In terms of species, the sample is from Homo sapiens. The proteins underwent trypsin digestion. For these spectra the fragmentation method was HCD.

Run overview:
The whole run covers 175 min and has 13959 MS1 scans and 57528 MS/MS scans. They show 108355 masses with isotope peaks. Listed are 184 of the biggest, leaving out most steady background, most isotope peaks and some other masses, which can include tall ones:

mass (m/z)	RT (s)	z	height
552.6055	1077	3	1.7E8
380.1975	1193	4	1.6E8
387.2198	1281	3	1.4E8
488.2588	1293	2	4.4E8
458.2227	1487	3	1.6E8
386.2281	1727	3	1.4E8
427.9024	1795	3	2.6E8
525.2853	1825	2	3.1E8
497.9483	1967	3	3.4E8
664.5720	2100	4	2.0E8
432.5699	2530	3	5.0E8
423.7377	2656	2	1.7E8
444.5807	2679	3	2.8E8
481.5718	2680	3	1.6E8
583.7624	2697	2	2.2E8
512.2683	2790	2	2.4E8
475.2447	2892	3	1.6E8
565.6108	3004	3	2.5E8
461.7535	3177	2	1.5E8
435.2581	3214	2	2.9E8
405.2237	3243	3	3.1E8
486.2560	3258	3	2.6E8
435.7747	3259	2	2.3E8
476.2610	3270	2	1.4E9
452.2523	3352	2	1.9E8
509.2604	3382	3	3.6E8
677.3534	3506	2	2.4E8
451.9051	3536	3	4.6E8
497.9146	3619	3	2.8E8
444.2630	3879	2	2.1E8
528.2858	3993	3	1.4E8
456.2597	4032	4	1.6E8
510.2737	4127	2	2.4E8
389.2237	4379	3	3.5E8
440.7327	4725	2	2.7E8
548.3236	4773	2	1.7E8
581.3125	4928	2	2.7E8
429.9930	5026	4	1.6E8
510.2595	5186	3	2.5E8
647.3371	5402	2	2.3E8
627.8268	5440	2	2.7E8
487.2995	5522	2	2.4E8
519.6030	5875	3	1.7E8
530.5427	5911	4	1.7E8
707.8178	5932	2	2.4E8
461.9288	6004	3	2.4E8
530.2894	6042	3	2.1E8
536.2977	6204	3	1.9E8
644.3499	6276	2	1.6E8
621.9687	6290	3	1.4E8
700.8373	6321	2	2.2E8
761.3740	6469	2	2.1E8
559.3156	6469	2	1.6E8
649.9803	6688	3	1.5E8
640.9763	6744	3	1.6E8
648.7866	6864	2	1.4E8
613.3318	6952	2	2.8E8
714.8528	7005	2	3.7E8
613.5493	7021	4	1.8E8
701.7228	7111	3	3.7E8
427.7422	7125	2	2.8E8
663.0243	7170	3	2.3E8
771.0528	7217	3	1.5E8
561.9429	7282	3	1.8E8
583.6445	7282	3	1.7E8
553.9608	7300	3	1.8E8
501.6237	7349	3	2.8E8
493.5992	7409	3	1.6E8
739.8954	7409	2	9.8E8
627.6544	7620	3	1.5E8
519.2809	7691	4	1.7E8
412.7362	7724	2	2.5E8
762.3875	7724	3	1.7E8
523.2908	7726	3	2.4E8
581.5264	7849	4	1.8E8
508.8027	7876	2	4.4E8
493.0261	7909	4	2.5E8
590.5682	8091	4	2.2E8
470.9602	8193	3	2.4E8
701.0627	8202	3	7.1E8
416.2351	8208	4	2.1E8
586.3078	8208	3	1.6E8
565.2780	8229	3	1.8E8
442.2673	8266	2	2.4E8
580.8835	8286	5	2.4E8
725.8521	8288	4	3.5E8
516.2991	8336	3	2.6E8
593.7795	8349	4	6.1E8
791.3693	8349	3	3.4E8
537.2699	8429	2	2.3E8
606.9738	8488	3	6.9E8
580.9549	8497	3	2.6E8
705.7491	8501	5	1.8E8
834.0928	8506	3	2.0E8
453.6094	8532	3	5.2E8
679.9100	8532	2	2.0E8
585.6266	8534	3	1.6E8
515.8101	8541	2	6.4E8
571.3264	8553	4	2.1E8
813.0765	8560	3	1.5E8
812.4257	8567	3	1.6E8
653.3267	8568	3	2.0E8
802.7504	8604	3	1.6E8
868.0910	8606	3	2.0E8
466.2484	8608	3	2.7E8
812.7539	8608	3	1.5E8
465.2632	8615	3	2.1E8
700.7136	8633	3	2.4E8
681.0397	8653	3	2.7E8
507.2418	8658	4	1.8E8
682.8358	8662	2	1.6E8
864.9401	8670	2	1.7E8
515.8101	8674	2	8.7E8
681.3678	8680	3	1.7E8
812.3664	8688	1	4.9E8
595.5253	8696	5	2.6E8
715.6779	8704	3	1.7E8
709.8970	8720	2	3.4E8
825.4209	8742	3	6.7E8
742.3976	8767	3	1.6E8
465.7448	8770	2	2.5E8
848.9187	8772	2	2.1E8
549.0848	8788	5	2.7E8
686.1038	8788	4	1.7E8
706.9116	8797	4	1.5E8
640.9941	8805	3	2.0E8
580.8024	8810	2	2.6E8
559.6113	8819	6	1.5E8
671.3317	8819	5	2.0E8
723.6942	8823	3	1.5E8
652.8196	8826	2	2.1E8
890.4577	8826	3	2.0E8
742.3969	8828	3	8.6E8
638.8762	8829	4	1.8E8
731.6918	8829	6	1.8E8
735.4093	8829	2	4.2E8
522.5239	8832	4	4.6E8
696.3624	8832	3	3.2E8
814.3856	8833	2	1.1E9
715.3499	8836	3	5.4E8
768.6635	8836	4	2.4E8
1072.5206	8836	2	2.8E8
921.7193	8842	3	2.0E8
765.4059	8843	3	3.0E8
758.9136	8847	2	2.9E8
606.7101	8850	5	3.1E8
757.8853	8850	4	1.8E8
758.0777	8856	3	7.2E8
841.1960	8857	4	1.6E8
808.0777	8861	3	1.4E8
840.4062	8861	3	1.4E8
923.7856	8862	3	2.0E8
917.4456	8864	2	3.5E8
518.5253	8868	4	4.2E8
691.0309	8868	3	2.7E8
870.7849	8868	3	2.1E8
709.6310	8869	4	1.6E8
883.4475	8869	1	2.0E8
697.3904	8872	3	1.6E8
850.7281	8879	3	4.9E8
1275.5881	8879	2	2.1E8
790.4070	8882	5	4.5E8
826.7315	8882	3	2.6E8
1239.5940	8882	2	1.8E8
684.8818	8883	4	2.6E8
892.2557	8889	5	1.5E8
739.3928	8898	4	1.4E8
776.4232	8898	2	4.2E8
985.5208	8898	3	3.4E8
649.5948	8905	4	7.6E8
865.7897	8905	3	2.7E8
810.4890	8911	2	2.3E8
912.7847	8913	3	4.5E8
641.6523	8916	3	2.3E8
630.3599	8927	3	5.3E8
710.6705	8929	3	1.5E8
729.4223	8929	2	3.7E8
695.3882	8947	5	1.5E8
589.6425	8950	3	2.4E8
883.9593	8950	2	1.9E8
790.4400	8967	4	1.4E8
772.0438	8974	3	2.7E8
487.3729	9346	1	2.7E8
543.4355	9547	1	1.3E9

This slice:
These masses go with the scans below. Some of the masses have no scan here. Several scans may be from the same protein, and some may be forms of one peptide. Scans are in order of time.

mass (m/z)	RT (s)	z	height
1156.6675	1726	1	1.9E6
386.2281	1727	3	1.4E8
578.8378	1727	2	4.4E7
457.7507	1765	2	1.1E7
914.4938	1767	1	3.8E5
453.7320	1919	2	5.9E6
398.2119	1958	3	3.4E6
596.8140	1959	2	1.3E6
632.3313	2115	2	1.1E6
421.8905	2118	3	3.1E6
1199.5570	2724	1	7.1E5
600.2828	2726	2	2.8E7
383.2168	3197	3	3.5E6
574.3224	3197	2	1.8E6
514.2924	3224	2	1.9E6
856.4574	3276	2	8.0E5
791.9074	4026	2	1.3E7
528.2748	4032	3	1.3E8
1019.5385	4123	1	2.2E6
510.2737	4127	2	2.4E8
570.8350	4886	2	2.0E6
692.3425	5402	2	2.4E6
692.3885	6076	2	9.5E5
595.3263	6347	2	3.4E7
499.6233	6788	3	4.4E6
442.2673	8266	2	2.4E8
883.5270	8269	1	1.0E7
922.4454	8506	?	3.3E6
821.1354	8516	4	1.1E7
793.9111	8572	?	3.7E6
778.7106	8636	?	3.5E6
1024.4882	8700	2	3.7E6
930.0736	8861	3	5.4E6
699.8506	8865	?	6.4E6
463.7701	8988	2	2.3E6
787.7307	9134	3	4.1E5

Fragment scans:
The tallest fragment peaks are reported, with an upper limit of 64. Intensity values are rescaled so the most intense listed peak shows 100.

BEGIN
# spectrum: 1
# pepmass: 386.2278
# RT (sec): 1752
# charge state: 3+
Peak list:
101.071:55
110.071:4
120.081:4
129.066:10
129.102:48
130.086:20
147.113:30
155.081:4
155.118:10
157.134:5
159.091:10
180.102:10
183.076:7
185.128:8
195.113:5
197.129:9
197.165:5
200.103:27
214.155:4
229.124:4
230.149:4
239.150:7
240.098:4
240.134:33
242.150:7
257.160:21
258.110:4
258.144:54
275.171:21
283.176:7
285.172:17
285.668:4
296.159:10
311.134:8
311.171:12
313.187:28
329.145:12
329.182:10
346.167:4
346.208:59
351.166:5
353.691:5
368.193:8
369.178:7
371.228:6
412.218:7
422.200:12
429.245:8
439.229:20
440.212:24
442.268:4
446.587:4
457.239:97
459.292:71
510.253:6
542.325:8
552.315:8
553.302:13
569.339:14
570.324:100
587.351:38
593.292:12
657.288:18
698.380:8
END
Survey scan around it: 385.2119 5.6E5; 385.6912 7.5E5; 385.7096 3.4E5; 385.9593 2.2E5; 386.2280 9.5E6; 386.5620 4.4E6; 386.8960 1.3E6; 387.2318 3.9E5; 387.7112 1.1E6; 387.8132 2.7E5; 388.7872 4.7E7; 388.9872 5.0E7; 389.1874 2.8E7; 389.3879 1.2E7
First choice: KEQALQLAQK, probability 99%
Ion assignments: y1 = 147.113; y2 = 275.171; y3 = 346.208; y4 = 459.292; y4(2+) = 230.149; y5 = 587.351; b2 = 258.144; b4 = 457.239; b4(2+) = 229.124; b5 = 570.324; b5(2+) = 285.668; b6 = 698.380; y1-18 = 129.102; y1-17 = 130.086; y2-18 = 257.160; y3-17 = 329.182; y4-17 = 442.268; b2-18 = 240.134; b3-18 = 368.193; b3-17 = 369.178; b4-18 = 439.229; b4-17 = 440.212; b5-18 = 552.315; b5-17 = 553.302; a4 = 429.245; a5 = 542.325; internal AL-28 = 157.134; internal AL = 185.128; internal QA = 200.103; internal LQ-28 = 214.155; internal EQ-18 = 240.098; internal LQ = 242.150; internal EQ = 258.110; internal EQA-18 = 311.134; internal QAL = 313.187; internal EQA = 329.145; immonium Q = 101.071

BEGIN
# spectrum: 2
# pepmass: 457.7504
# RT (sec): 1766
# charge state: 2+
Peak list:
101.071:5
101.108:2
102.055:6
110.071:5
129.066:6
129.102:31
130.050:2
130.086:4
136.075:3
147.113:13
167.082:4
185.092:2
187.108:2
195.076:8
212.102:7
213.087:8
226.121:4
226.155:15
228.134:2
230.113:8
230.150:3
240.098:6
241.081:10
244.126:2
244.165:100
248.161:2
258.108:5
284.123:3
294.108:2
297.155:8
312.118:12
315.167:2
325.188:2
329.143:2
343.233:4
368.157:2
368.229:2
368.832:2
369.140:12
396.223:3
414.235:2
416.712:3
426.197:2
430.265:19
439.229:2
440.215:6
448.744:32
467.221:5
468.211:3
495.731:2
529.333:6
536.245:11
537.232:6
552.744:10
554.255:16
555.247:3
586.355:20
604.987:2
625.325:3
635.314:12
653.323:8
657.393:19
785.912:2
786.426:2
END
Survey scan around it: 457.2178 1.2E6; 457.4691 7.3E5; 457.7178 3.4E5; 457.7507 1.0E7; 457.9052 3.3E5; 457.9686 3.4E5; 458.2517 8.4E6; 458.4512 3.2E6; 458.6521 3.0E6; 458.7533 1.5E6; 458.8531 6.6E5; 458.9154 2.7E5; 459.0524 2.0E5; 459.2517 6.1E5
First choice: QEAGVSVPK, probability 99%
Ion assignments: y1 = 147.113; y2 = 244.165; y3 = 343.233; y4 = 430.265; y5 = 529.333; y6 = 586.355; y7 = 657.393; b2 = 258.108; b3 = 329.143; y1-18 = 129.102; y1-17 = 130.086; y2-18 = 226.155; b2-18 = 240.098; b2-17 = 241.081; b3-17 = 312.118; b4-18 = 368.157; b4-17 = 369.140; b5-18 = 467.221; b5-17 = 468.211; b6-18 = 554.255; b7-18 = 653.323; a1 = 101.071; a2 = 230.113; prec-18(2+) = 448.744; internal AG = 129.066; internal VS = 187.108; internal AGV = 228.134; internal AGVS = 315.167; immonium K = 101.108; immonium E = 102.055

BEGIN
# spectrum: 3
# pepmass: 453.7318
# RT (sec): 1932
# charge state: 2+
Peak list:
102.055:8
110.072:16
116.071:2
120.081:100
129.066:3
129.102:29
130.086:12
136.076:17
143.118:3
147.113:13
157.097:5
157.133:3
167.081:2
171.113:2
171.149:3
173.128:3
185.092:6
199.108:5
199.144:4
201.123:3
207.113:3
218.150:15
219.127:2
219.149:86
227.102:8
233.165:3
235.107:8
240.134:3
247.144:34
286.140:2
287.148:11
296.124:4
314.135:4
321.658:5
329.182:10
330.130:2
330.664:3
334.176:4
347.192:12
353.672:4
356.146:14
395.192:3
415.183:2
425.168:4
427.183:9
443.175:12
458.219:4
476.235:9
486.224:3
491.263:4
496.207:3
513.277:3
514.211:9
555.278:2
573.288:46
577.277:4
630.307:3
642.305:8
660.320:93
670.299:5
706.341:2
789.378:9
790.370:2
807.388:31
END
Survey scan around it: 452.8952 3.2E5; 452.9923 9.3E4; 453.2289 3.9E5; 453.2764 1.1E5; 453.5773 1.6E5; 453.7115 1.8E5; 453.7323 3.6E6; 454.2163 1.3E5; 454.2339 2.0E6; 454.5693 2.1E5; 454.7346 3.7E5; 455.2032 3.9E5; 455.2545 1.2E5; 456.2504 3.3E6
First choice: VFSPEEAK, probability 99%
Ion assignments: y1 = 147.113; y2 = 218.150; y3 = 347.192; y4 = 476.235; y5 = 573.288; y5(2+) = 287.148; y6 = 660.320; y6(2+) = 330.664; y7 = 807.388; b2 = 247.144; b3 = 334.176; y1-18 = 129.102; y1-17 = 130.086; y2-17 = 201.123; y3-18 = 329.182; y5-18 = 555.278; y6-18 = 642.305; y6-18(2+) = 321.658; y7-18 = 789.378; y7-18(2+) = 395.192; a2 = 219.149; internal SP-28 = 157.097; internal SP-18 = 167.081; internal SP = 185.092; internal PE-28 = 199.108; internal FS-28 = 207.113; internal PE = 227.102; internal FS = 235.107; internal SPE-18 = 296.124; internal SPE = 314.135; internal EEA = 330.130; internal PEE = 356.146; internal PEEA = 427.183; internal SPEE = 443.175; immonium E = 102.055; immonium F = 120.081

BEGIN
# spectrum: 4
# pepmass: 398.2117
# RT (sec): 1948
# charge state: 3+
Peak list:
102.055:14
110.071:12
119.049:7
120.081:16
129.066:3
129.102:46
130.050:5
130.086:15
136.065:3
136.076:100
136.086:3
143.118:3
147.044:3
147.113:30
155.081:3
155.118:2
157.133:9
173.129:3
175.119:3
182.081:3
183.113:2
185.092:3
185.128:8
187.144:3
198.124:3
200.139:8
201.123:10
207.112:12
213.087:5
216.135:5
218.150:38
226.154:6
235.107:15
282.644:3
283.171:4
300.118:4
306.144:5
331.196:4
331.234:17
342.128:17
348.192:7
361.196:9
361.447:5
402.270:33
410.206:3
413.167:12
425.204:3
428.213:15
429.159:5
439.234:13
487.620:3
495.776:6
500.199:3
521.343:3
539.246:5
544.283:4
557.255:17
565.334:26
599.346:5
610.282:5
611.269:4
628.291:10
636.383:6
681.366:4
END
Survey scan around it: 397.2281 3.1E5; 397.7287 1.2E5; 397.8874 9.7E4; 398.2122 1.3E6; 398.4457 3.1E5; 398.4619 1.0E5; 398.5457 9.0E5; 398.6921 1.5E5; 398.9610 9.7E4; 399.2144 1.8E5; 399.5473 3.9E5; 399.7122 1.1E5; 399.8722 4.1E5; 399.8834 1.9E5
First choice: KSPDEAYAIAK, probability 99%
Ion assignments: y1 = 147.113; y2 = 218.150; y3 = 331.234; y4 = 402.270; y5 = 565.334; y5(2+) = 283.171; b2 = 216.135; b4 = 428.213; b5 = 557.255; b6 = 628.291; y1-18 = 129.102; y1-17 = 130.086; y2-18 = 200.139; y2-17 = 201.123; b2-18 = 198.124; b4-18 = 410.206; b5-18 = 539.246; b6-18 = 610.282; b6-17 = 611.269; internal AI-28 = 157.133; internal SP = 185.092; internal AI = 185.128; internal AY-28 = 207.112; internal PD = 213.087; internal AY = 235.107; internal SPD = 300.118; internal AYA = 306.144; internal PDE = 342.128; internal YAI = 348.192; internal PDEA = 413.167; internal SPDE = 429.159; immonium E = 102.055; immonium Y = 136.076

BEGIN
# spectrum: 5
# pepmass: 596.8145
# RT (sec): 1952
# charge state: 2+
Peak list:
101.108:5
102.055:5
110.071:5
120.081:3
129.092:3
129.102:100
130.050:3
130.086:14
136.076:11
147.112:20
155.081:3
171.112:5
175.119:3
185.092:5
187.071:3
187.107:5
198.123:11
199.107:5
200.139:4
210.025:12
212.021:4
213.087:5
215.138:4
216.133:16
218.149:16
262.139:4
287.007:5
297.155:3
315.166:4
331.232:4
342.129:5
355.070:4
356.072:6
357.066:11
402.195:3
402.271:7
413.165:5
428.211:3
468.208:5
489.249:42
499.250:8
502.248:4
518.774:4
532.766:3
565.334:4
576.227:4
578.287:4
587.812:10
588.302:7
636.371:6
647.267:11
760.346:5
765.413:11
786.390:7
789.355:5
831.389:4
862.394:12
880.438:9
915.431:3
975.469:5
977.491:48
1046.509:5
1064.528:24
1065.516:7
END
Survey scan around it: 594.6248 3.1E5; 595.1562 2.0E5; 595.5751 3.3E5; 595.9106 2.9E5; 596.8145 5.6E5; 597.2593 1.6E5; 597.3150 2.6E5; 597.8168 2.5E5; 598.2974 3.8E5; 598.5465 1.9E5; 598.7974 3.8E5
The same neutral mass as scan 4, in a different charge state and at about the same time. Recurring here: scan 4's b2, b4, y1, y2, y3, y4 and y5.
First choice: KSPDEAYAIAK, probability 99%
Ion assignments: y1 = 147.112; y2 = 218.149; y3 = 331.232; y4 = 402.271; y5 = 565.334; y6 = 636.371; y7 = 765.413; y8 = 880.438; y9 = 977.491; y9(2+) = 489.249; y10 = 1064.528; y10(2+) = 532.766; b2 = 216.133; b4 = 428.211; b8 = 862.394; b9 = 975.469; b10 = 1046.509; y1-18 = 129.102; y1-17 = 130.086; y2-18 = 200.139; b2-18 = 198.123; b2-17 = 199.107; a1 = 101.108; prec-18(2+) = 587.812; prec-17(2+) = 588.302; internal SP = 185.092; internal PD = 213.087; internal PDE = 342.129; internal PDEA = 413.165; internal PDEAY = 576.227; internal PDEAYA = 647.267; immonium E = 102.055; immonium Y = 136.076

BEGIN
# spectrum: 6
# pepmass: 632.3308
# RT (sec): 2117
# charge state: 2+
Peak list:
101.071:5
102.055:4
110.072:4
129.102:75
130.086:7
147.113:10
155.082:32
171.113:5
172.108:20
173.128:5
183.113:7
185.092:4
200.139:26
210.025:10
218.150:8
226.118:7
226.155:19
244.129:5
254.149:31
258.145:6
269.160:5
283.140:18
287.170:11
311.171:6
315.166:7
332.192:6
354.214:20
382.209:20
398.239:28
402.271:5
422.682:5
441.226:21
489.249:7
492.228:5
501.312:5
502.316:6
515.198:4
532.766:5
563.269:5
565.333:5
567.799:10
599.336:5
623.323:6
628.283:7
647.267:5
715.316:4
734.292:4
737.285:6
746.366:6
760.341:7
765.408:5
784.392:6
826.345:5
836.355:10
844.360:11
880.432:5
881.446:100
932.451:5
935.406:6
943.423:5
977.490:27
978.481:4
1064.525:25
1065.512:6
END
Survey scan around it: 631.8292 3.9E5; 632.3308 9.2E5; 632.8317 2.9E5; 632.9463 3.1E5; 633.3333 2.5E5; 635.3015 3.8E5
Relative to scan 5, the neutral mass is about 71.03 Da heavier. Shared peaks include that scan's y4, y5, y7, y8, y9, y9(2+), y10 and y10(2+). Moved by the same mass: that scan's b2 to 287.170 (b3 here).
First choice: AKSPDEAYAIAK, probability 99%
Ion assignments: y1 = 147.113; y2 = 218.150; y4 = 402.271; y5 = 565.333; y7 = 765.408; y8 = 880.432; y9 = 977.490; y9(2+) = 489.249; y10 = 1064.525; y10(2+) = 532.766; b2 = 200.139; b3 = 287.170; b6 = 628.283; y1-18 = 129.102; y1-17 = 130.086; b2-17 = 183.113; b3-18 = 269.160; prec-18(2+) = 623.323; internal PDEAYA = 647.267; immonium E = 102.055

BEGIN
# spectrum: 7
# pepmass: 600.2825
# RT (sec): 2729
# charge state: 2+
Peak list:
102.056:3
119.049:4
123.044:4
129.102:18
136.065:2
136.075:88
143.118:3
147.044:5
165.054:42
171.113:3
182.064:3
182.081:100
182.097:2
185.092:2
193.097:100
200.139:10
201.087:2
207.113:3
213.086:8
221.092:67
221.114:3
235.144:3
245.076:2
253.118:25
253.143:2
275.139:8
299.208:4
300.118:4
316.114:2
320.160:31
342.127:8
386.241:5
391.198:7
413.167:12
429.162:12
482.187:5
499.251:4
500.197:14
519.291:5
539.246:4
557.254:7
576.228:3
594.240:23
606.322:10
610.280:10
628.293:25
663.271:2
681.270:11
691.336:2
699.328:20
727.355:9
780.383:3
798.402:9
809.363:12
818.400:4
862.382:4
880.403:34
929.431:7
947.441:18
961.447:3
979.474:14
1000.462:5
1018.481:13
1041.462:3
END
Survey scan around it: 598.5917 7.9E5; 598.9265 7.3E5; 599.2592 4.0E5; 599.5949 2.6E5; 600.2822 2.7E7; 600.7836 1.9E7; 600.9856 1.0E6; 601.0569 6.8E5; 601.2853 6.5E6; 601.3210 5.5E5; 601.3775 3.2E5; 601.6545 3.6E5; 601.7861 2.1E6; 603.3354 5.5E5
First choice: GYVAKSPDEAY, probability 99%
Ion assignments: y1 = 182.081; y2 = 253.118; y5 = 594.240; y6 = 681.270; y7 = 809.363; y8 = 880.403; y9 = 979.474; b2 = 221.092; b3 = 320.160; b4 = 391.198; b5 = 519.291; b6 = 606.322; b8 = 818.400; b9 = 947.441; b10 = 1018.481; y5-18 = 576.228; b9-18 = 929.431; b10-18 = 1000.462; a2 = 193.097; internal VA-28 = 143.118; internal VA = 171.113; internal SP = 185.092; internal AK = 200.139; internal EA = 201.087; internal PD = 213.086; internal DE = 245.076; internal VAK = 299.208; internal SPD = 300.118; internal DEA = 316.114; internal PDE = 342.127; internal VAKS = 386.241; internal PDEA = 413.167; internal SPDE = 429.162; immonium E = 102.056; immonium Y = 136.075

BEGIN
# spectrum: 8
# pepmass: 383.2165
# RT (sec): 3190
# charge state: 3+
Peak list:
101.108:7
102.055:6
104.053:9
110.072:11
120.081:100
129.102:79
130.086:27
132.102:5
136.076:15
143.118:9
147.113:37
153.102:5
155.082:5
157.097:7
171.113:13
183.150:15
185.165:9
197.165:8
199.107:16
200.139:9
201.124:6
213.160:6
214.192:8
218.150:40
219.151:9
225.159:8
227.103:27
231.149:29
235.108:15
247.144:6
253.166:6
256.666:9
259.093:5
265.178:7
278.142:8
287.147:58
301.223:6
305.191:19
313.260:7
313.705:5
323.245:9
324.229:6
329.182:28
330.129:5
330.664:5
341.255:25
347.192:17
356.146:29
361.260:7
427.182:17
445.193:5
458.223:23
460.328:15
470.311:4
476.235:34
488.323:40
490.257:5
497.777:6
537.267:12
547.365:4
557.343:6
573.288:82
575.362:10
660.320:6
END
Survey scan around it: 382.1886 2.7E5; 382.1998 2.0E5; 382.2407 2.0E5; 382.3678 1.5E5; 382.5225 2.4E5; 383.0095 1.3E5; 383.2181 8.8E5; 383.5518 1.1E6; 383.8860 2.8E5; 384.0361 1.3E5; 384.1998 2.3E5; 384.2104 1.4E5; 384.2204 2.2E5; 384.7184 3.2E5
Compared with scan 3, the neutral mass is about 241.18 Da heavier. The peaks in common include scan 3's y1, y2, y3, y4, y5, y5(2+), y6 and y6(2+). Shifted by that mass: scan 3's b2 to 488.323 (b4 here).
First choice: KIVFSPEEAK, probability 99%
Ion assignments: y1 = 147.113; y2 = 218.150; y3 = 347.192; y4 = 476.235; y5 = 573.288; y5(2+) = 287.147; y6 = 660.320; y6(2+) = 330.664; b3 = 341.255; b4 = 488.323; y1-18 = 129.102; y1-17 = 130.086; y2-18 = 200.139; y2-17 = 201.124; y3-18 = 329.182; y4-18 = 458.223; y5-18(2+) = 278.142; b2-17 = 225.159; b3-18 = 323.245; b3-17 = 324.229; b4-18 = 470.311; b5-18 = 557.343; a1 = 101.108; a2 = 214.192; a3 = 313.260; a4 = 460.328; internal IV-28 = 185.165; internal PE-28 = 199.107; internal IV = 213.160; internal VF-28 = 219.151; internal PE = 227.103; internal FS = 235.108; internal VF = 247.144; internal EE = 259.093; internal EEA = 330.129; internal PEE = 356.146; internal PEEA = 427.182; immonium E = 102.055; immonium F = 120.081

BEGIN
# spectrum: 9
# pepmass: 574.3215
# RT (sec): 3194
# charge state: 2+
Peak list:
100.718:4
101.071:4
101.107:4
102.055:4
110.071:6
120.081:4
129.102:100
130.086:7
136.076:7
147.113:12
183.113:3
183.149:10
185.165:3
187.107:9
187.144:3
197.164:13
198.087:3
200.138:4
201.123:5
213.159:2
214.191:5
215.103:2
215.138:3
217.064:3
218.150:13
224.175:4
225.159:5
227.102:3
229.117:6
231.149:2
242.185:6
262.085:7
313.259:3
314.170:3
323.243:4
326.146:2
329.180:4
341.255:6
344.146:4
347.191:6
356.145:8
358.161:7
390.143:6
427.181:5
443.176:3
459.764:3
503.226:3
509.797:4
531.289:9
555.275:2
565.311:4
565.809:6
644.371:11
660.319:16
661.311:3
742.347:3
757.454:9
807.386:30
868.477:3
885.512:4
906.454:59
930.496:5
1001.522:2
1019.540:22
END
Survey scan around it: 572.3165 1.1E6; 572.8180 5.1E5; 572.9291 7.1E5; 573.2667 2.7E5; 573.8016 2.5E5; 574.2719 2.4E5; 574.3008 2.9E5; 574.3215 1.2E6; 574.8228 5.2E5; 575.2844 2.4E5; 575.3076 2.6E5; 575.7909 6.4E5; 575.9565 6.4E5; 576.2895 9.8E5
The same neutral mass as scan 8, at another charge and at about the same time. The peaks in common include that scan's b3, y1, y2, y3 and y6.
First choice: KIVFSPEEAK, probability 99%
Ion assignments: y1 = 147.113; y2 = 218.150; y3 = 347.191; y6 = 660.319; y7 = 807.386; y8 = 906.454; y9 = 1019.540; b2 = 242.185; b3 = 341.255; b8 = 930.496; b9 = 1001.522; y1-18 = 129.102; y1-17 = 130.086; y2-18 = 200.138; y2-17 = 201.123; y3-18 = 329.180; y5-18 = 555.275; b2-18 = 224.175; b2-17 = 225.159; b3-18 = 323.243; a1 = 101.107; a2 = 214.191; a3 = 313.259; prec-18(2+) = 565.311; prec-17(2+) = 565.809; internal IV-28 = 185.165; internal IV = 213.159; internal PE = 227.102; internal PEE = 356.145; internal PEEA = 427.181; internal SPEE = 443.176; immonium E = 102.055; immonium F = 120.081

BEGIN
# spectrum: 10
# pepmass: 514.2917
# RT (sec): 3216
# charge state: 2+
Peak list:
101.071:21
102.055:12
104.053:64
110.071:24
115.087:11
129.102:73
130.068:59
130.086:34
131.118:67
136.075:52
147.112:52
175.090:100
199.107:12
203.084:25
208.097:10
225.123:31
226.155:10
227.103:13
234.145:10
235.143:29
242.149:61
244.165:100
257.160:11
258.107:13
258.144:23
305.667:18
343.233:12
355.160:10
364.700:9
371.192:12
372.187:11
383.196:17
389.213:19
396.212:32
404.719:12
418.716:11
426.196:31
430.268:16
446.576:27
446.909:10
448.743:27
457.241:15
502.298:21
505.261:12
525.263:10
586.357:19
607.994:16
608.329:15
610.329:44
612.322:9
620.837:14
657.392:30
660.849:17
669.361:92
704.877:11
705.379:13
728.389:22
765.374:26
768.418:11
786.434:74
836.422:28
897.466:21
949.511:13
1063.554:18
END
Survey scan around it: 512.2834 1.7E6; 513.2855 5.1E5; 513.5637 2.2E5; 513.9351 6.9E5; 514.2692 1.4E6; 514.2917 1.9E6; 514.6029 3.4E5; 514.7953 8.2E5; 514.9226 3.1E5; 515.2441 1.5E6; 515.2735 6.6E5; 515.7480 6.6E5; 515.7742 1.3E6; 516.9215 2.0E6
Against scan 2, the neutral mass is about 113.08 Da heavier. Recurring here: that scan's y1, y2, y3, y4, y6 and y7. Shifted by that mass: that scan's b2 to 371.192 (b3 here).
First choice: LQEAGVSVPK, probability 99%
Ion assignments: y1 = 147.112; y2 = 244.165; y3 = 343.233; y4 = 430.268; y6 = 586.357; y7 = 657.392; y8 = 786.434; b2 = 242.149; b3 = 371.192; y1-18 = 129.102; y1-17 = 130.086; y2-18 = 226.155; y8-18 = 768.418; y9-17 = 897.466; y9-18(2+) = 448.743; b2-17 = 225.123; internal EAG = 258.107; immonium Q = 101.071; immonium E = 102.055

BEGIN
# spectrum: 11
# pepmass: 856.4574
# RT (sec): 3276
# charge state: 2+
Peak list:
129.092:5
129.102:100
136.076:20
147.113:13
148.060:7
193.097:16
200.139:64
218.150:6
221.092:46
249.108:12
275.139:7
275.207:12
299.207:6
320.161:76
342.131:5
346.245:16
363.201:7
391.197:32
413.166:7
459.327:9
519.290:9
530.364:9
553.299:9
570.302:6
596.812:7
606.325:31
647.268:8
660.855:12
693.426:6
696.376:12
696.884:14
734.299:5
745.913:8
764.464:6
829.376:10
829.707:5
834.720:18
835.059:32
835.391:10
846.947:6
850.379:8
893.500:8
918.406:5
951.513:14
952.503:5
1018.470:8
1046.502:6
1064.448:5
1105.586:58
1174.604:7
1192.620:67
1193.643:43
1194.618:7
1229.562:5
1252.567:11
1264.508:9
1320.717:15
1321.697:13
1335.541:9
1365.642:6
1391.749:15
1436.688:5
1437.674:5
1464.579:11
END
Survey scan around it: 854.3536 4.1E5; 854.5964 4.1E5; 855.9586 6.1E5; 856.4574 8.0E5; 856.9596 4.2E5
First choice: GYVAKSPDEAYAIAKK selected as M+1, probability 99%
Ion assignments: y1 = 147.113; y2 = 275.207; y3 = 346.245; y4 = 459.327; y5 = 530.364; y6 = 693.426; y7 = 764.464; y8 = 893.500; y10 = 1105.586; y10(2+) = 553.299; y11 = 1192.620; y11(2+) = 596.812; y12 = 1320.717; y12(2+) = 660.855; y13 = 1391.749; y13(2+) = 696.376; y14(2+) = 745.913; b2 = 221.092; b3 = 320.161; b4 = 391.197; b5 = 519.290; b6 = 606.325; b10 = 1018.470; b12 = 1252.567; b13 = 1365.642; b14 = 1436.688; y1-18 = 129.102; y11-18 = 1174.604; a2 = 193.097; a4 = 363.201; prec-18(2+) = 846.947; internal AK = 200.139; internal VAK = 299.207; internal PDE = 342.131; internal PDEA = 413.166; internal PDEAYA = 647.268; immonium Y = 136.076; y13(2+)+i = 696.884

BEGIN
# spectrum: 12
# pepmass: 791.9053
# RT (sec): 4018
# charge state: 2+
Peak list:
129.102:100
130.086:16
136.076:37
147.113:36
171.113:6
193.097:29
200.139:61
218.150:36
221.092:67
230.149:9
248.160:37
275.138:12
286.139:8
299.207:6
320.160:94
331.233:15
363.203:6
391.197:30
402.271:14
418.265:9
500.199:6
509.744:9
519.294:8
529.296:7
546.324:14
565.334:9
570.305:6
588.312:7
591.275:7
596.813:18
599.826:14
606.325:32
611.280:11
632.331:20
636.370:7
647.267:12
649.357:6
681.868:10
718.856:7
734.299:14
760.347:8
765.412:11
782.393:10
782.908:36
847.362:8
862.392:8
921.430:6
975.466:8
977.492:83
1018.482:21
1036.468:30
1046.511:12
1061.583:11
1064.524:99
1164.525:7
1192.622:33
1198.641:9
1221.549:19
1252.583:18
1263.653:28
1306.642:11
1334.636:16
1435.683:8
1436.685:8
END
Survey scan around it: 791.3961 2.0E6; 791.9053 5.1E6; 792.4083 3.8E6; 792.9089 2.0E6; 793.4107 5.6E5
Compared with scan 6, this peptide measures about 319.15 Da heavier. The peaks in common include that scan's y1, y2, y4, y5, y7, y9 and y10. Moved by the same mass: that scan's b2 to 519.294 (b5 here), b3 to 606.325 (b6 here).
First choice: GYVAKSPDEAYAIAK, probability 99%
Ion assignments: y1 = 147.113; y2 = 218.150; y3 = 331.233; y4 = 402.271; y5 = 565.334; y6 = 636.370; y7 = 765.412; y9 = 977.492; y10 = 1064.524; y11 = 1192.622; y11(2+) = 596.813; y12 = 1263.653; y12(2+) = 632.331; y13(2+) = 681.868; b2 = 221.092; b3 = 320.160; b4 = 391.197; b5 = 519.294; b6 = 606.325; b10 = 1018.482; b10(2+) = 509.744; b11(2+) = 591.275; b12 = 1252.583; b14(2+) = 718.856; y1-18 = 129.102; y1-17 = 130.086; y2-18 = 200.139; y10-18 = 1046.511; b6-18 = 588.312; b11-17 = 1164.525; a2 = 193.097; a4 = 363.203; prec-18(2+) = 782.908; internal VA = 171.113; internal VAK = 299.207; internal PDEAYA = 647.267; immonium Y = 136.076

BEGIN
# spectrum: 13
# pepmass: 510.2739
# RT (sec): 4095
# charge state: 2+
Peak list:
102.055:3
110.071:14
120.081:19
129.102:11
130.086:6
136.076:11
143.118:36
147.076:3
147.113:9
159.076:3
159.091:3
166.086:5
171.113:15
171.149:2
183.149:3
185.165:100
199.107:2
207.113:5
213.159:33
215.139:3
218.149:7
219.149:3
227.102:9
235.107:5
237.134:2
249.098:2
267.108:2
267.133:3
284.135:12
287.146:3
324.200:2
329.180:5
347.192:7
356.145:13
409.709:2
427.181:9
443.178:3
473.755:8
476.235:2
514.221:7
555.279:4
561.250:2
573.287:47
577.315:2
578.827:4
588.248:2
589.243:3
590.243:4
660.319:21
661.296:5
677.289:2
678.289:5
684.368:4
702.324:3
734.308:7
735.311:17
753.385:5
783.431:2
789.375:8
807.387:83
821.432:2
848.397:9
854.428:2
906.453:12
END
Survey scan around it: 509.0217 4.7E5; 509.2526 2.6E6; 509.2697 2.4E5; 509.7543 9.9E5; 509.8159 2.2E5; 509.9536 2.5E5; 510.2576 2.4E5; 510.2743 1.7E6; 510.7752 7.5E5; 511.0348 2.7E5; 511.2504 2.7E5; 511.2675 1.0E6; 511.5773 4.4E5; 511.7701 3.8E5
Relative to scan 3, this peptide measures about 113.08 Da heavier. The peaks in common include that scan's y1, y2, y3, y4, y5, y5(2+), y6 and y7.
First choice: IVFSPEEAK, probability 99%
Ion assignments: y1 = 147.113; y2 = 218.149; y3 = 347.192; y4 = 476.235; y5 = 573.287; y5(2+) = 287.146; y6 = 660.319; y7 = 807.387; y8 = 906.453; b2 = 213.159; y1-18 = 129.102; y1-17 = 130.086; y3-18 = 329.180; y5-18 = 555.279; y7-18 = 789.375; a2 = 185.165; internal PE-28 = 199.107; internal FS-28 = 207.113; internal PE = 227.102; internal FS = 235.107; internal PEE = 356.145; internal PEEA = 427.181; internal SPEE = 443.178; immonium E = 102.055; immonium F = 120.081

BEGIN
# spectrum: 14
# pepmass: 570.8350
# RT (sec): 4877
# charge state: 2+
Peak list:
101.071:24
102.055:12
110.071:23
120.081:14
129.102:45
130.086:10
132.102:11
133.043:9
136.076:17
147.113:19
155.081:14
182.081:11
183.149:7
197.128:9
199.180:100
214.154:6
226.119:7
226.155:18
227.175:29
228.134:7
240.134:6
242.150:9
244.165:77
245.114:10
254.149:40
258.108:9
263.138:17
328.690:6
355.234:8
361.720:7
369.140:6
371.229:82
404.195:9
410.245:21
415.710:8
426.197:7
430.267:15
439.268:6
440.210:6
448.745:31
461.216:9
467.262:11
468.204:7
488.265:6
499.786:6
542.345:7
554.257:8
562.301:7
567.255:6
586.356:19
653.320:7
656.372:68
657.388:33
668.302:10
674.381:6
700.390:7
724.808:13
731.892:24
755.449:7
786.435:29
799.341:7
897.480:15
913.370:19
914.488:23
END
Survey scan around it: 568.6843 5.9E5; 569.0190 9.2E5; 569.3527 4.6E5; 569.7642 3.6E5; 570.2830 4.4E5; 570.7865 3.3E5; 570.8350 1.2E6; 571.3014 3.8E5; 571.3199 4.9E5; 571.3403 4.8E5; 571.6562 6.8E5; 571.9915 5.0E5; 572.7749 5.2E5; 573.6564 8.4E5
Compared with scan 10, this peptide measures about 113.09 Da heavier. Shared peaks include that scan's y1, y2, y4, y6, y7 and y8. Shifted by that mass: that scan's b2 to 355.234 (b3 here).
First choice: LLQEAGVSVPK, probability 99%
Ion assignments: y1 = 147.113; y2 = 244.165; y4 = 430.267; y6 = 586.356; y7 = 657.388; y8 = 786.435; y9 = 914.488; b2 = 227.175; b3 = 355.234; y1-18 = 129.102; y1-17 = 130.086; y2-18 = 226.155; y9-18(2+) = 448.745; a2 = 199.180; internal AGV = 228.134; internal EAG = 258.108; immonium Q = 101.071; immonium E = 102.055

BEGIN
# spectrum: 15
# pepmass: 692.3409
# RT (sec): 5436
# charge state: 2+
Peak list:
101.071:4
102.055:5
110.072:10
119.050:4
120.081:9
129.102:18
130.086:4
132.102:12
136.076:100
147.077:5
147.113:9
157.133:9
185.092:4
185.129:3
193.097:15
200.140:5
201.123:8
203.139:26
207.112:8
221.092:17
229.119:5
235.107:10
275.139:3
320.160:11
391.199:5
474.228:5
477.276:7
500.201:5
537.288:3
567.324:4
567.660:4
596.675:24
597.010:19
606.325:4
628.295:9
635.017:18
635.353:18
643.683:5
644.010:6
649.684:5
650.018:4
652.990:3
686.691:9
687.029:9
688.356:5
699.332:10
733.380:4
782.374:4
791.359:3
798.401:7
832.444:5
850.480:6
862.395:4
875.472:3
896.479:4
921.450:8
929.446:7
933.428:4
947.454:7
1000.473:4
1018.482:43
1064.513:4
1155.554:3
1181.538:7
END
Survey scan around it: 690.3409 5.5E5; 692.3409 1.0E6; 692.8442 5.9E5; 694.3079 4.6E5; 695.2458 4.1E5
Relative to scan 7, the neutral mass is about 184.12 Da heavier. Recurring here: that scan's b2, b3, b4, b6, b9 and b10.
First choice: GYVAKSPDEAYAI, probability 99%
Ion assignments: y1 = 132.102; y2 = 203.139; b2 = 221.092; b3 = 320.160; b4 = 391.199; b6 = 606.325; b9 = 947.454; b9(2+) = 474.228; b10 = 1018.482; b11 = 1181.538; y2-18 = 185.129; b10-18 = 1000.473; a2 = 193.097; internal SP = 185.092; internal AK = 200.140; internal AY-28 = 207.112; internal AY = 235.107; immonium E = 102.055; immonium Y = 136.076

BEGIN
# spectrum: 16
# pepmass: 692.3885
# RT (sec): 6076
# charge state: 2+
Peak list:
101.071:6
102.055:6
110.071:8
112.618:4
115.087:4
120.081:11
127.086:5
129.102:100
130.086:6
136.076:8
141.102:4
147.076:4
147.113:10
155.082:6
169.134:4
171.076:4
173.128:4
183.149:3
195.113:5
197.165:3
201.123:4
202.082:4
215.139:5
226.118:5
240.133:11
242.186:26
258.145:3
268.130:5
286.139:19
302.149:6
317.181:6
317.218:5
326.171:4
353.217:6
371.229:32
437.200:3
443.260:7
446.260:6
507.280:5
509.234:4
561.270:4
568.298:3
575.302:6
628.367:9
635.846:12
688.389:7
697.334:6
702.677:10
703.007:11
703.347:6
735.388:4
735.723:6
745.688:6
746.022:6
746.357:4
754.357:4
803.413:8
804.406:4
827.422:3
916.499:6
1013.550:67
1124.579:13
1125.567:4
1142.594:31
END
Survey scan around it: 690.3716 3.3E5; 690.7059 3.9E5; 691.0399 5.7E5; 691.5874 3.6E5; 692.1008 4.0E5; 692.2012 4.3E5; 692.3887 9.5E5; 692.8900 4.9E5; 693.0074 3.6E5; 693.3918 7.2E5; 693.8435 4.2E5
First choice: IKEPIDIEEGIK, probability 99%
Ion assignments: y1 = 147.113; y3 = 317.218; y4 = 446.260; y5 = 575.302; y6 = 688.389; y7 = 803.413; y8 = 916.499; y9 = 1013.550; y9(2+) = 507.280; y10 = 1142.594; y11(2+) = 635.846; b2 = 242.186; b3 = 371.229; b10 = 1124.579; y1-18 = 129.102; y1-17 = 130.086; y10-17 = 1125.567; b3-18 = 353.217; internal KE-18 = 240.133; internal KE = 258.145; internal PID = 326.171; internal PIDIE = 568.298; immonium E = 102.055

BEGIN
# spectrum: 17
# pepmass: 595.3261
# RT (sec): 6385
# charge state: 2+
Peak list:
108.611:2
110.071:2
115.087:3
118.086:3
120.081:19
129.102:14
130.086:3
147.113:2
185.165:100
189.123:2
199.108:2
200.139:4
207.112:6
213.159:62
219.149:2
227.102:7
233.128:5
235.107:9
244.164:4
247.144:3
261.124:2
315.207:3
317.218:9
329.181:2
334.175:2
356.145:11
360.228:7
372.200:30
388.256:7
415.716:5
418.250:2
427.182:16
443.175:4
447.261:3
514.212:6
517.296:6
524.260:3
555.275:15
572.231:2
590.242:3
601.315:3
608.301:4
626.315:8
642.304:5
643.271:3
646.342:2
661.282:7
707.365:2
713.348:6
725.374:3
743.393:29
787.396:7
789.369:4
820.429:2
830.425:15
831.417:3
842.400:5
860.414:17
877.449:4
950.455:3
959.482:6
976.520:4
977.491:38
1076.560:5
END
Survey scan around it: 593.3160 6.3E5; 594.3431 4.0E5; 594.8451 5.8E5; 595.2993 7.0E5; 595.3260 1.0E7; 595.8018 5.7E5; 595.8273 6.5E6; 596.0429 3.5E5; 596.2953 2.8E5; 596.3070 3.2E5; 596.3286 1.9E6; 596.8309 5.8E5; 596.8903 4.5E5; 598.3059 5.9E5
Relative to scan 13, the neutral mass is about 170.10 Da heavier. Shared peaks include that scan's b2. Shifted by that mass: scan 13's y1 to 317.218 (y3 here), y2 to 388.256 (y4 here), y3 to 517.296 (y5 here), y4 to 646.342 (y6 here), y5 to 743.393 (y7 here).
First choice: IVFSPEEAKAV, probability 99%
Ion assignments: y1 = 118.086; y2 = 189.123; y3 = 317.218; y4 = 388.256; y5 = 517.296; y6 = 646.342; y7 = 743.393; y7(2+) = 372.200; y8 = 830.425; y8(2+) = 415.716; y9 = 977.491; y10 = 1076.560; b2 = 213.159; b3 = 360.228; b4 = 447.261; y9-18 = 959.482; a2 = 185.165; internal PE-28 = 199.108; internal AK = 200.139; internal FS-28 = 207.112; internal VF-28 = 219.149; internal PE = 227.102; internal FS = 235.107; internal VF = 247.144; internal EAK = 329.181; internal VFS = 334.175; internal PEE = 356.145; internal PEEA = 427.182; internal SPEE = 443.175; internal PEEAK = 555.275; internal PEEAKA = 626.315; immonium F = 120.081

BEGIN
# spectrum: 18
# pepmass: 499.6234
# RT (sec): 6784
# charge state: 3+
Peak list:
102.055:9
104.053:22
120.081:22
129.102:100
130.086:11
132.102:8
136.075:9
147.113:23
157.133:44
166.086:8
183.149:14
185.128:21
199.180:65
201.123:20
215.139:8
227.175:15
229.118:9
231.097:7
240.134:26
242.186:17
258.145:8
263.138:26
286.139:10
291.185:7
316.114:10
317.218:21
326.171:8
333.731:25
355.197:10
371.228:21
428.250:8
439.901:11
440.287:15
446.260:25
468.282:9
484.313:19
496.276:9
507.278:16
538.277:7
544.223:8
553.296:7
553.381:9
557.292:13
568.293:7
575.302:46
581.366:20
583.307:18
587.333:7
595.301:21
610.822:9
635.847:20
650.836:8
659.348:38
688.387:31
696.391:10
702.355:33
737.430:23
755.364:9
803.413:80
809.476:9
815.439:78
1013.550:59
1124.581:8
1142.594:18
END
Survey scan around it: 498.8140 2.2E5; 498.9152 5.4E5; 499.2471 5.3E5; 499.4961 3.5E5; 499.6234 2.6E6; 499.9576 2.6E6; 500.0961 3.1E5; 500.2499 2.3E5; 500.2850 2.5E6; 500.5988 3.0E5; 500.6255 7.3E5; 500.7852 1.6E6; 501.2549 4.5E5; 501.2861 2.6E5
Against scan 16, this peptide measures about 113.09 Da heavier. Shared peaks include that scan's y4, y5, y6, y7, y9, y9(2+), y10 and y11(2+). Shifted by that mass: scan 16's b3 to 484.313 (b4 here).
First choice: IIKEPIDIEEGIK, probability 99%
Ion assignments: y1 = 147.113; y3 = 317.218; y4 = 446.260; y5 = 575.302; y6 = 688.387; y7 = 803.413; y9 = 1013.550; y9(2+) = 507.278; y10 = 1142.594; y11(2+) = 635.847; b2 = 227.175; b4 = 484.313; b5 = 581.366; b5(2+) = 291.185; b7 = 809.476; y1-18 = 129.102; y1-17 = 130.086; y2-18 = 242.186; y4-18 = 428.250; y5-18 = 557.292; y10-18 = 1124.581; b11-17(2+) = 610.822; a2 = 199.180; internal ID-28 = 201.123; internal ID = 229.118; internal KE-18 = 240.134; internal KE = 258.145; internal EEG = 316.114; internal PID = 326.171; internal KEP = 355.197; internal IKE = 371.228; internal IKEP = 468.282; internal PIDIE = 568.293; immonium E = 102.055

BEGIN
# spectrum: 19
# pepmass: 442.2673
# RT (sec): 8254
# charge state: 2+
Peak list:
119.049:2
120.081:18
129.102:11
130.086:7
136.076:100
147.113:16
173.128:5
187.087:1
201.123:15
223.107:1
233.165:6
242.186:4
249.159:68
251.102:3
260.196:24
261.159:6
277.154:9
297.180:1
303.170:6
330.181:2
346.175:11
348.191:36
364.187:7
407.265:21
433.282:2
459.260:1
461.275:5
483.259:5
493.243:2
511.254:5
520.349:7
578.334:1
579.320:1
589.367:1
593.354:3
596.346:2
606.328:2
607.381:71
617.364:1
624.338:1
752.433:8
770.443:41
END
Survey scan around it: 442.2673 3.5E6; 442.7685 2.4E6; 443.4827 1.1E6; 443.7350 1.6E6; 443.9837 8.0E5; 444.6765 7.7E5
First choice: LYSLFLK, probability 98%
Ion assignments: y1 = 147.113; y2 = 260.196; y3 = 407.265; y4 = 520.349; y5 = 607.381; y6 = 770.443; b2 = 277.154; b3 = 364.187; b5 = 624.338; y1-18 = 129.102; y1-17 = 130.086; y2-18 = 242.186; y5-18 = 589.367; y6-18 = 752.433; b3-18 = 346.175; b4-18 = 459.260; b5-18 = 606.328; a2 = 249.159; a5 = 596.346; internal SL-28 = 173.128; internal SL = 201.123; internal YS-28 = 223.107; internal LF-28 = 233.165; internal YS = 251.102; internal LF = 261.159; internal SLF-18 = 330.181; internal SLF = 348.191; internal SLFL = 461.275; internal YSLF = 511.254; immonium F = 120.081; immonium Y = 136.076

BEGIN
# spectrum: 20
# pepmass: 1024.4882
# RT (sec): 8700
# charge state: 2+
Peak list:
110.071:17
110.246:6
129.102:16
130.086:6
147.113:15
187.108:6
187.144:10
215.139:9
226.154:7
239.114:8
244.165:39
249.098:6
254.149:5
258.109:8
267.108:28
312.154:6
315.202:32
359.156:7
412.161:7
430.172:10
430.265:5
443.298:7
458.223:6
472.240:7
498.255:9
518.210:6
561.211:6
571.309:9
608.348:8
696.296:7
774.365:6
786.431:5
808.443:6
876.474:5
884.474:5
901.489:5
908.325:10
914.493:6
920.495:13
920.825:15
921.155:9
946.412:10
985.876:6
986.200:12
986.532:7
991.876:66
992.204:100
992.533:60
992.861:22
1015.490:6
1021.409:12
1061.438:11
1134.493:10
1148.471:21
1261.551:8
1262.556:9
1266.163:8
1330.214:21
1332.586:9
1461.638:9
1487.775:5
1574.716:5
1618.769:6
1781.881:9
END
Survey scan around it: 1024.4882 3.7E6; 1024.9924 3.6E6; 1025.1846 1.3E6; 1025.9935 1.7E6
Compared with scan 14, the neutral mass is about 907.31 Da heavier. Recurring here: scan 14's y1, y2, y4, y8 and y9. Moved by the same mass: that scan's b2 to 1134.493 (b9 here), b3 to 1262.556 (b10 here).
First choice: HEYMSMELLQEAGVSVPK, probability 90%
Ion assignments: y1 = 147.113; y2 = 244.165; y4 = 430.265; y8 = 786.431; y9 = 914.493; y14 = 1487.775; y16 = 1781.881; b2 = 267.108; b3 = 430.172; b4 = 561.211; b7 = 908.325; b8 = 1021.409; b9 = 1134.493; b10 = 1262.556; b11(2+) = 696.296; y1-18 = 129.102; y1-17 = 130.086; y2-18 = 226.154; b2-18 = 249.098; b3-18 = 412.161; a2 = 239.114; prec-18(2+) = 1015.490; internal EAG = 258.109; immonium H = 110.071

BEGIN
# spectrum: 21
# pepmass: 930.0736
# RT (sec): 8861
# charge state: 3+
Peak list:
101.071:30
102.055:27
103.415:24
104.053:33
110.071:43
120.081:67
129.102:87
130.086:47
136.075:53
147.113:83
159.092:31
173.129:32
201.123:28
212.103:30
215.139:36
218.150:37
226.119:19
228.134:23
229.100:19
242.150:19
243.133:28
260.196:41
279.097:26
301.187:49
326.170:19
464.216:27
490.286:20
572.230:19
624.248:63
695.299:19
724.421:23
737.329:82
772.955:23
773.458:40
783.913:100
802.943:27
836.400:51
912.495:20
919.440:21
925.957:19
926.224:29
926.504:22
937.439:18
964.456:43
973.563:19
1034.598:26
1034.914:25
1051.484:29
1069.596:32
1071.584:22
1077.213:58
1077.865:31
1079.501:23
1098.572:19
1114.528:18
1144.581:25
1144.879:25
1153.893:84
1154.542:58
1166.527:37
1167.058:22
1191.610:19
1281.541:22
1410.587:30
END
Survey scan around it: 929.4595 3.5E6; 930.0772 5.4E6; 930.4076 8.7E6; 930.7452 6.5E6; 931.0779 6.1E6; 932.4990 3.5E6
First choice: YDATMIEINPMVEDSDGAVLC(+57.02)MDAK, probability 99%
Ion assignments: y1 = 147.113; y2 = 218.150; y4 = 464.216; y5 = 624.248; y6 = 737.329; y7 = 836.400; y9 = 964.456; y10 = 1079.501; y11 = 1166.527; y12 = 1281.541; y13 = 1410.587; b2 = 279.097; b6 = 695.299; b8 = 937.439; b9 = 1051.484; y1-18 = 129.102; y1-17 = 130.086; y2-17 = 201.123; internal GAV = 228.134; immonium E = 102.055; immonium M = 104.053; immonium Y = 136.075

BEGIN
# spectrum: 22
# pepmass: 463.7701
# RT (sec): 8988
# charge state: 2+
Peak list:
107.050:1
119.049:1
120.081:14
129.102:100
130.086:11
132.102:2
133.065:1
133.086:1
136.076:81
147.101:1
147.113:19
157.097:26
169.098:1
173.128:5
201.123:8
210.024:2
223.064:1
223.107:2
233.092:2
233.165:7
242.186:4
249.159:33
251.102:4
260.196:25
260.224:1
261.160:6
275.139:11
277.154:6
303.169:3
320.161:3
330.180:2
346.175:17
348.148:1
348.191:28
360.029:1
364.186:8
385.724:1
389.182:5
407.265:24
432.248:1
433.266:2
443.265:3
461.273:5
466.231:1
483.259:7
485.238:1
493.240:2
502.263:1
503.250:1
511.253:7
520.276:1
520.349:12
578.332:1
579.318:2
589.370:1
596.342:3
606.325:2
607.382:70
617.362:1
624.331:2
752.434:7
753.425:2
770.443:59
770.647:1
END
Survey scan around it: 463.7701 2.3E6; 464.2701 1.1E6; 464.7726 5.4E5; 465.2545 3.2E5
Compared with scan 19, the neutral mass is about 43.01 Da heavier. Recurring here: that scan's y1, y2, y3, y4, y5 and y6. Shifted by that mass: scan 19's b2 to 320.161.
First choice: (+43.01)-LYSLFLK, probability 80%; other, probability 20%
Ion assignments: y1 = 147.113; y2 = 260.196; y3 = 407.265; y4 = 520.349; y5 = 607.382; y6 = 770.443; y6(2+) = 385.724; b1 = 157.097; b2 = 320.161; b4 = 520.276; y1-17 = 130.086; y2-18 = 242.186; y5-18 = 589.370; y6-18 = 752.434; b3-18 = 389.182; b4-18 = 502.263; a1 = 129.102; internal SL-28 = 173.128; internal SL = 201.123; internal YS-28 = 223.107; internal YS-18 = 233.092; internal LF-28 = 233.165; internal YS = 251.102; internal LF = 261.160; internal SLF-18 = 330.180; internal YSL-18 = 346.175; internal SLF = 348.191; internal YSL = 364.186; internal SLFL = 461.273; internal YSLF = 511.253; immonium F = 120.081; immonium Y = 136.076

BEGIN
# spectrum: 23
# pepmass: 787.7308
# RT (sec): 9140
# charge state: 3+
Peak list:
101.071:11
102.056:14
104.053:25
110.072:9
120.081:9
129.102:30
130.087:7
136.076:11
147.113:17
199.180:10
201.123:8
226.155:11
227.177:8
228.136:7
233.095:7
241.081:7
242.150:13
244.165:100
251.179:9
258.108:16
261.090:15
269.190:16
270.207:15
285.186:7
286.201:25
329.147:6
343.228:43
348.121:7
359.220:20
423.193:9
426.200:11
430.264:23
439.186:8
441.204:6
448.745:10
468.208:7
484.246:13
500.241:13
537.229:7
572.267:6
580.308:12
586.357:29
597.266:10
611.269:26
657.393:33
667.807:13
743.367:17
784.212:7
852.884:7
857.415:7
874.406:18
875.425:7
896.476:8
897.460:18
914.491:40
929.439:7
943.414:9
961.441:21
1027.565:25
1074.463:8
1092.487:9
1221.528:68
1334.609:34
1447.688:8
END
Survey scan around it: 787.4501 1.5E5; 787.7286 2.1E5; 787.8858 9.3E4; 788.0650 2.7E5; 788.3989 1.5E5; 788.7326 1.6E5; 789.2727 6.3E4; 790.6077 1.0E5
Relative to scan 20, this peptide measures about 313.21 Da heavier. Recurring here: that scan's y1, y2, y4 and y9. Shifted by that mass: scan 20's b2 to 580.308 (b5 here), b3 to 743.367 (b6 here), b4 to 874.406 (b7 here), b7 to 1221.528 (b10 here), b8 to 1334.609 (b11 here).
First choice: LSLHEYMSMELLQEAGVSVPK, probability 99%
Ion assignments: y1 = 147.113; y2 = 244.165; y3 = 343.228; y4 = 430.264; y6 = 586.357; y7 = 657.393; y9 = 914.491; y10 = 1027.565; b2 = 201.123; b5 = 580.308; b6 = 743.367; b7 = 874.406; b8 = 961.441; b9 = 1092.487; b10 = 1221.528; b10(2+) = 611.269; b11 = 1334.609; b11(2+) = 667.807; b12 = 1447.688; y1-18 = 129.102; y1-17 = 130.087; y2-18 = 226.155; y9-18 = 896.476; y9-17 = 897.460; y9-18(2+) = 448.745; b9-18 = 1074.463; internal LL-28 = 199.180; internal LL = 227.177; internal AGV = 228.136; internal ME-28 = 233.095; internal LQ = 242.150; internal QE = 258.108; internal ME = 261.090; internal QEA = 329.147; internal SME = 348.121; immonium Q = 101.071; immonium E = 102.056; immonium M = 104.053; immonium H = 110.072; immonium Y = 136.076

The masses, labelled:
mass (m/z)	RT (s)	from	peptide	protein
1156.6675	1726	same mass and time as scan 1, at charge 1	KEQALQLAQK	SUCLA2
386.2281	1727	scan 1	KEQALQLAQK	SUCLA2
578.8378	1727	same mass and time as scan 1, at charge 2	KEQALQLAQK	SUCLA2
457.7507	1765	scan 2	QEAGVSVPK	SUCLA2
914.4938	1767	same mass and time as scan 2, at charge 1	QEAGVSVPK	SUCLA2
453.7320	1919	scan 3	VFSPEEAK	SUCLA2
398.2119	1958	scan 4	KSPDEAYAIAK	SUCLA2
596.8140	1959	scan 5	KSPDEAYAIAK	SUCLA2
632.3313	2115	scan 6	AKSPDEAYAIAK	SUCLA2
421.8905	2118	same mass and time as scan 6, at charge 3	AKSPDEAYAIAK	SUCLA2
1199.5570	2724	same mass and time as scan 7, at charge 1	GYVAKSPDEAY	SUCLA2
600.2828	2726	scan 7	GYVAKSPDEAY	SUCLA2
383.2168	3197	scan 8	KIVFSPEEAK	SUCLA2
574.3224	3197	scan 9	KIVFSPEEAK	SUCLA2
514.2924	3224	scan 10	LQEAGVSVPK	SUCLA2
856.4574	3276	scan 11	GYVAKSPDEAYAIAKK selected as M+1	SUCLA2
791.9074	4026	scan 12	GYVAKSPDEAYAIAK	SUCLA2
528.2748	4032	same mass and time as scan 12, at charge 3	GYVAKSPDEAYAIAK	SUCLA2
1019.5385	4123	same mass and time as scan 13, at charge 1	IVFSPEEAK	SUCLA2
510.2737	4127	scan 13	IVFSPEEAK	SUCLA2
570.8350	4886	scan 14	LLQEAGVSVPK	SUCLA2
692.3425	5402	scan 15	GYVAKSPDEAYAI	SUCLA2
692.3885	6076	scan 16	IKEPIDIEEGIK	SUCLA2
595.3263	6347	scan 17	IVFSPEEAKAV	SUCLA2
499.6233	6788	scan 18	IIKEPIDIEEGIK	SUCLA2
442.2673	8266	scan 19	LYSLFLK	SUCLA2 (or a close relative)
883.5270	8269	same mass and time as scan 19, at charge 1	LYSLFLK	SUCLA2 (or a close relative)
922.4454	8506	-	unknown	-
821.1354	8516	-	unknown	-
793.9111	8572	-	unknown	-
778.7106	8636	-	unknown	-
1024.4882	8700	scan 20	HEYMSMELLQEAGVSVPK	SUCLA2
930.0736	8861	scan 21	YDATMIEINPMVEDSDGAVLC(+57.02)MDAK	SUCLA2
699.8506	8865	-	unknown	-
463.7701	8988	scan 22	(+43.01)-LYSLFLK (uncertain)	SUCLA2 (or a close relative), if the peptide is right
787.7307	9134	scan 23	LSLHEYMSMELLQEAGVSVPK	SUCLA2

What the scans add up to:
- Scans 1, 2, 3, 4, 5, 6, 7, 8, 9, 10, 11, 12, 13, 14, 15, 16, 17, 18, 19, 20, 21 and 23: 20 peptides of Succinate--CoA ligase [ADP-forming] subunit beta, mitochondrial (SUCLA2, Q9P2R7). These scans cover residues 53-89, 120-131, 203-225 and 243-274 of its 463 residues. 1 of the peptides could also come from a close relative. Scan 22 may belong here too.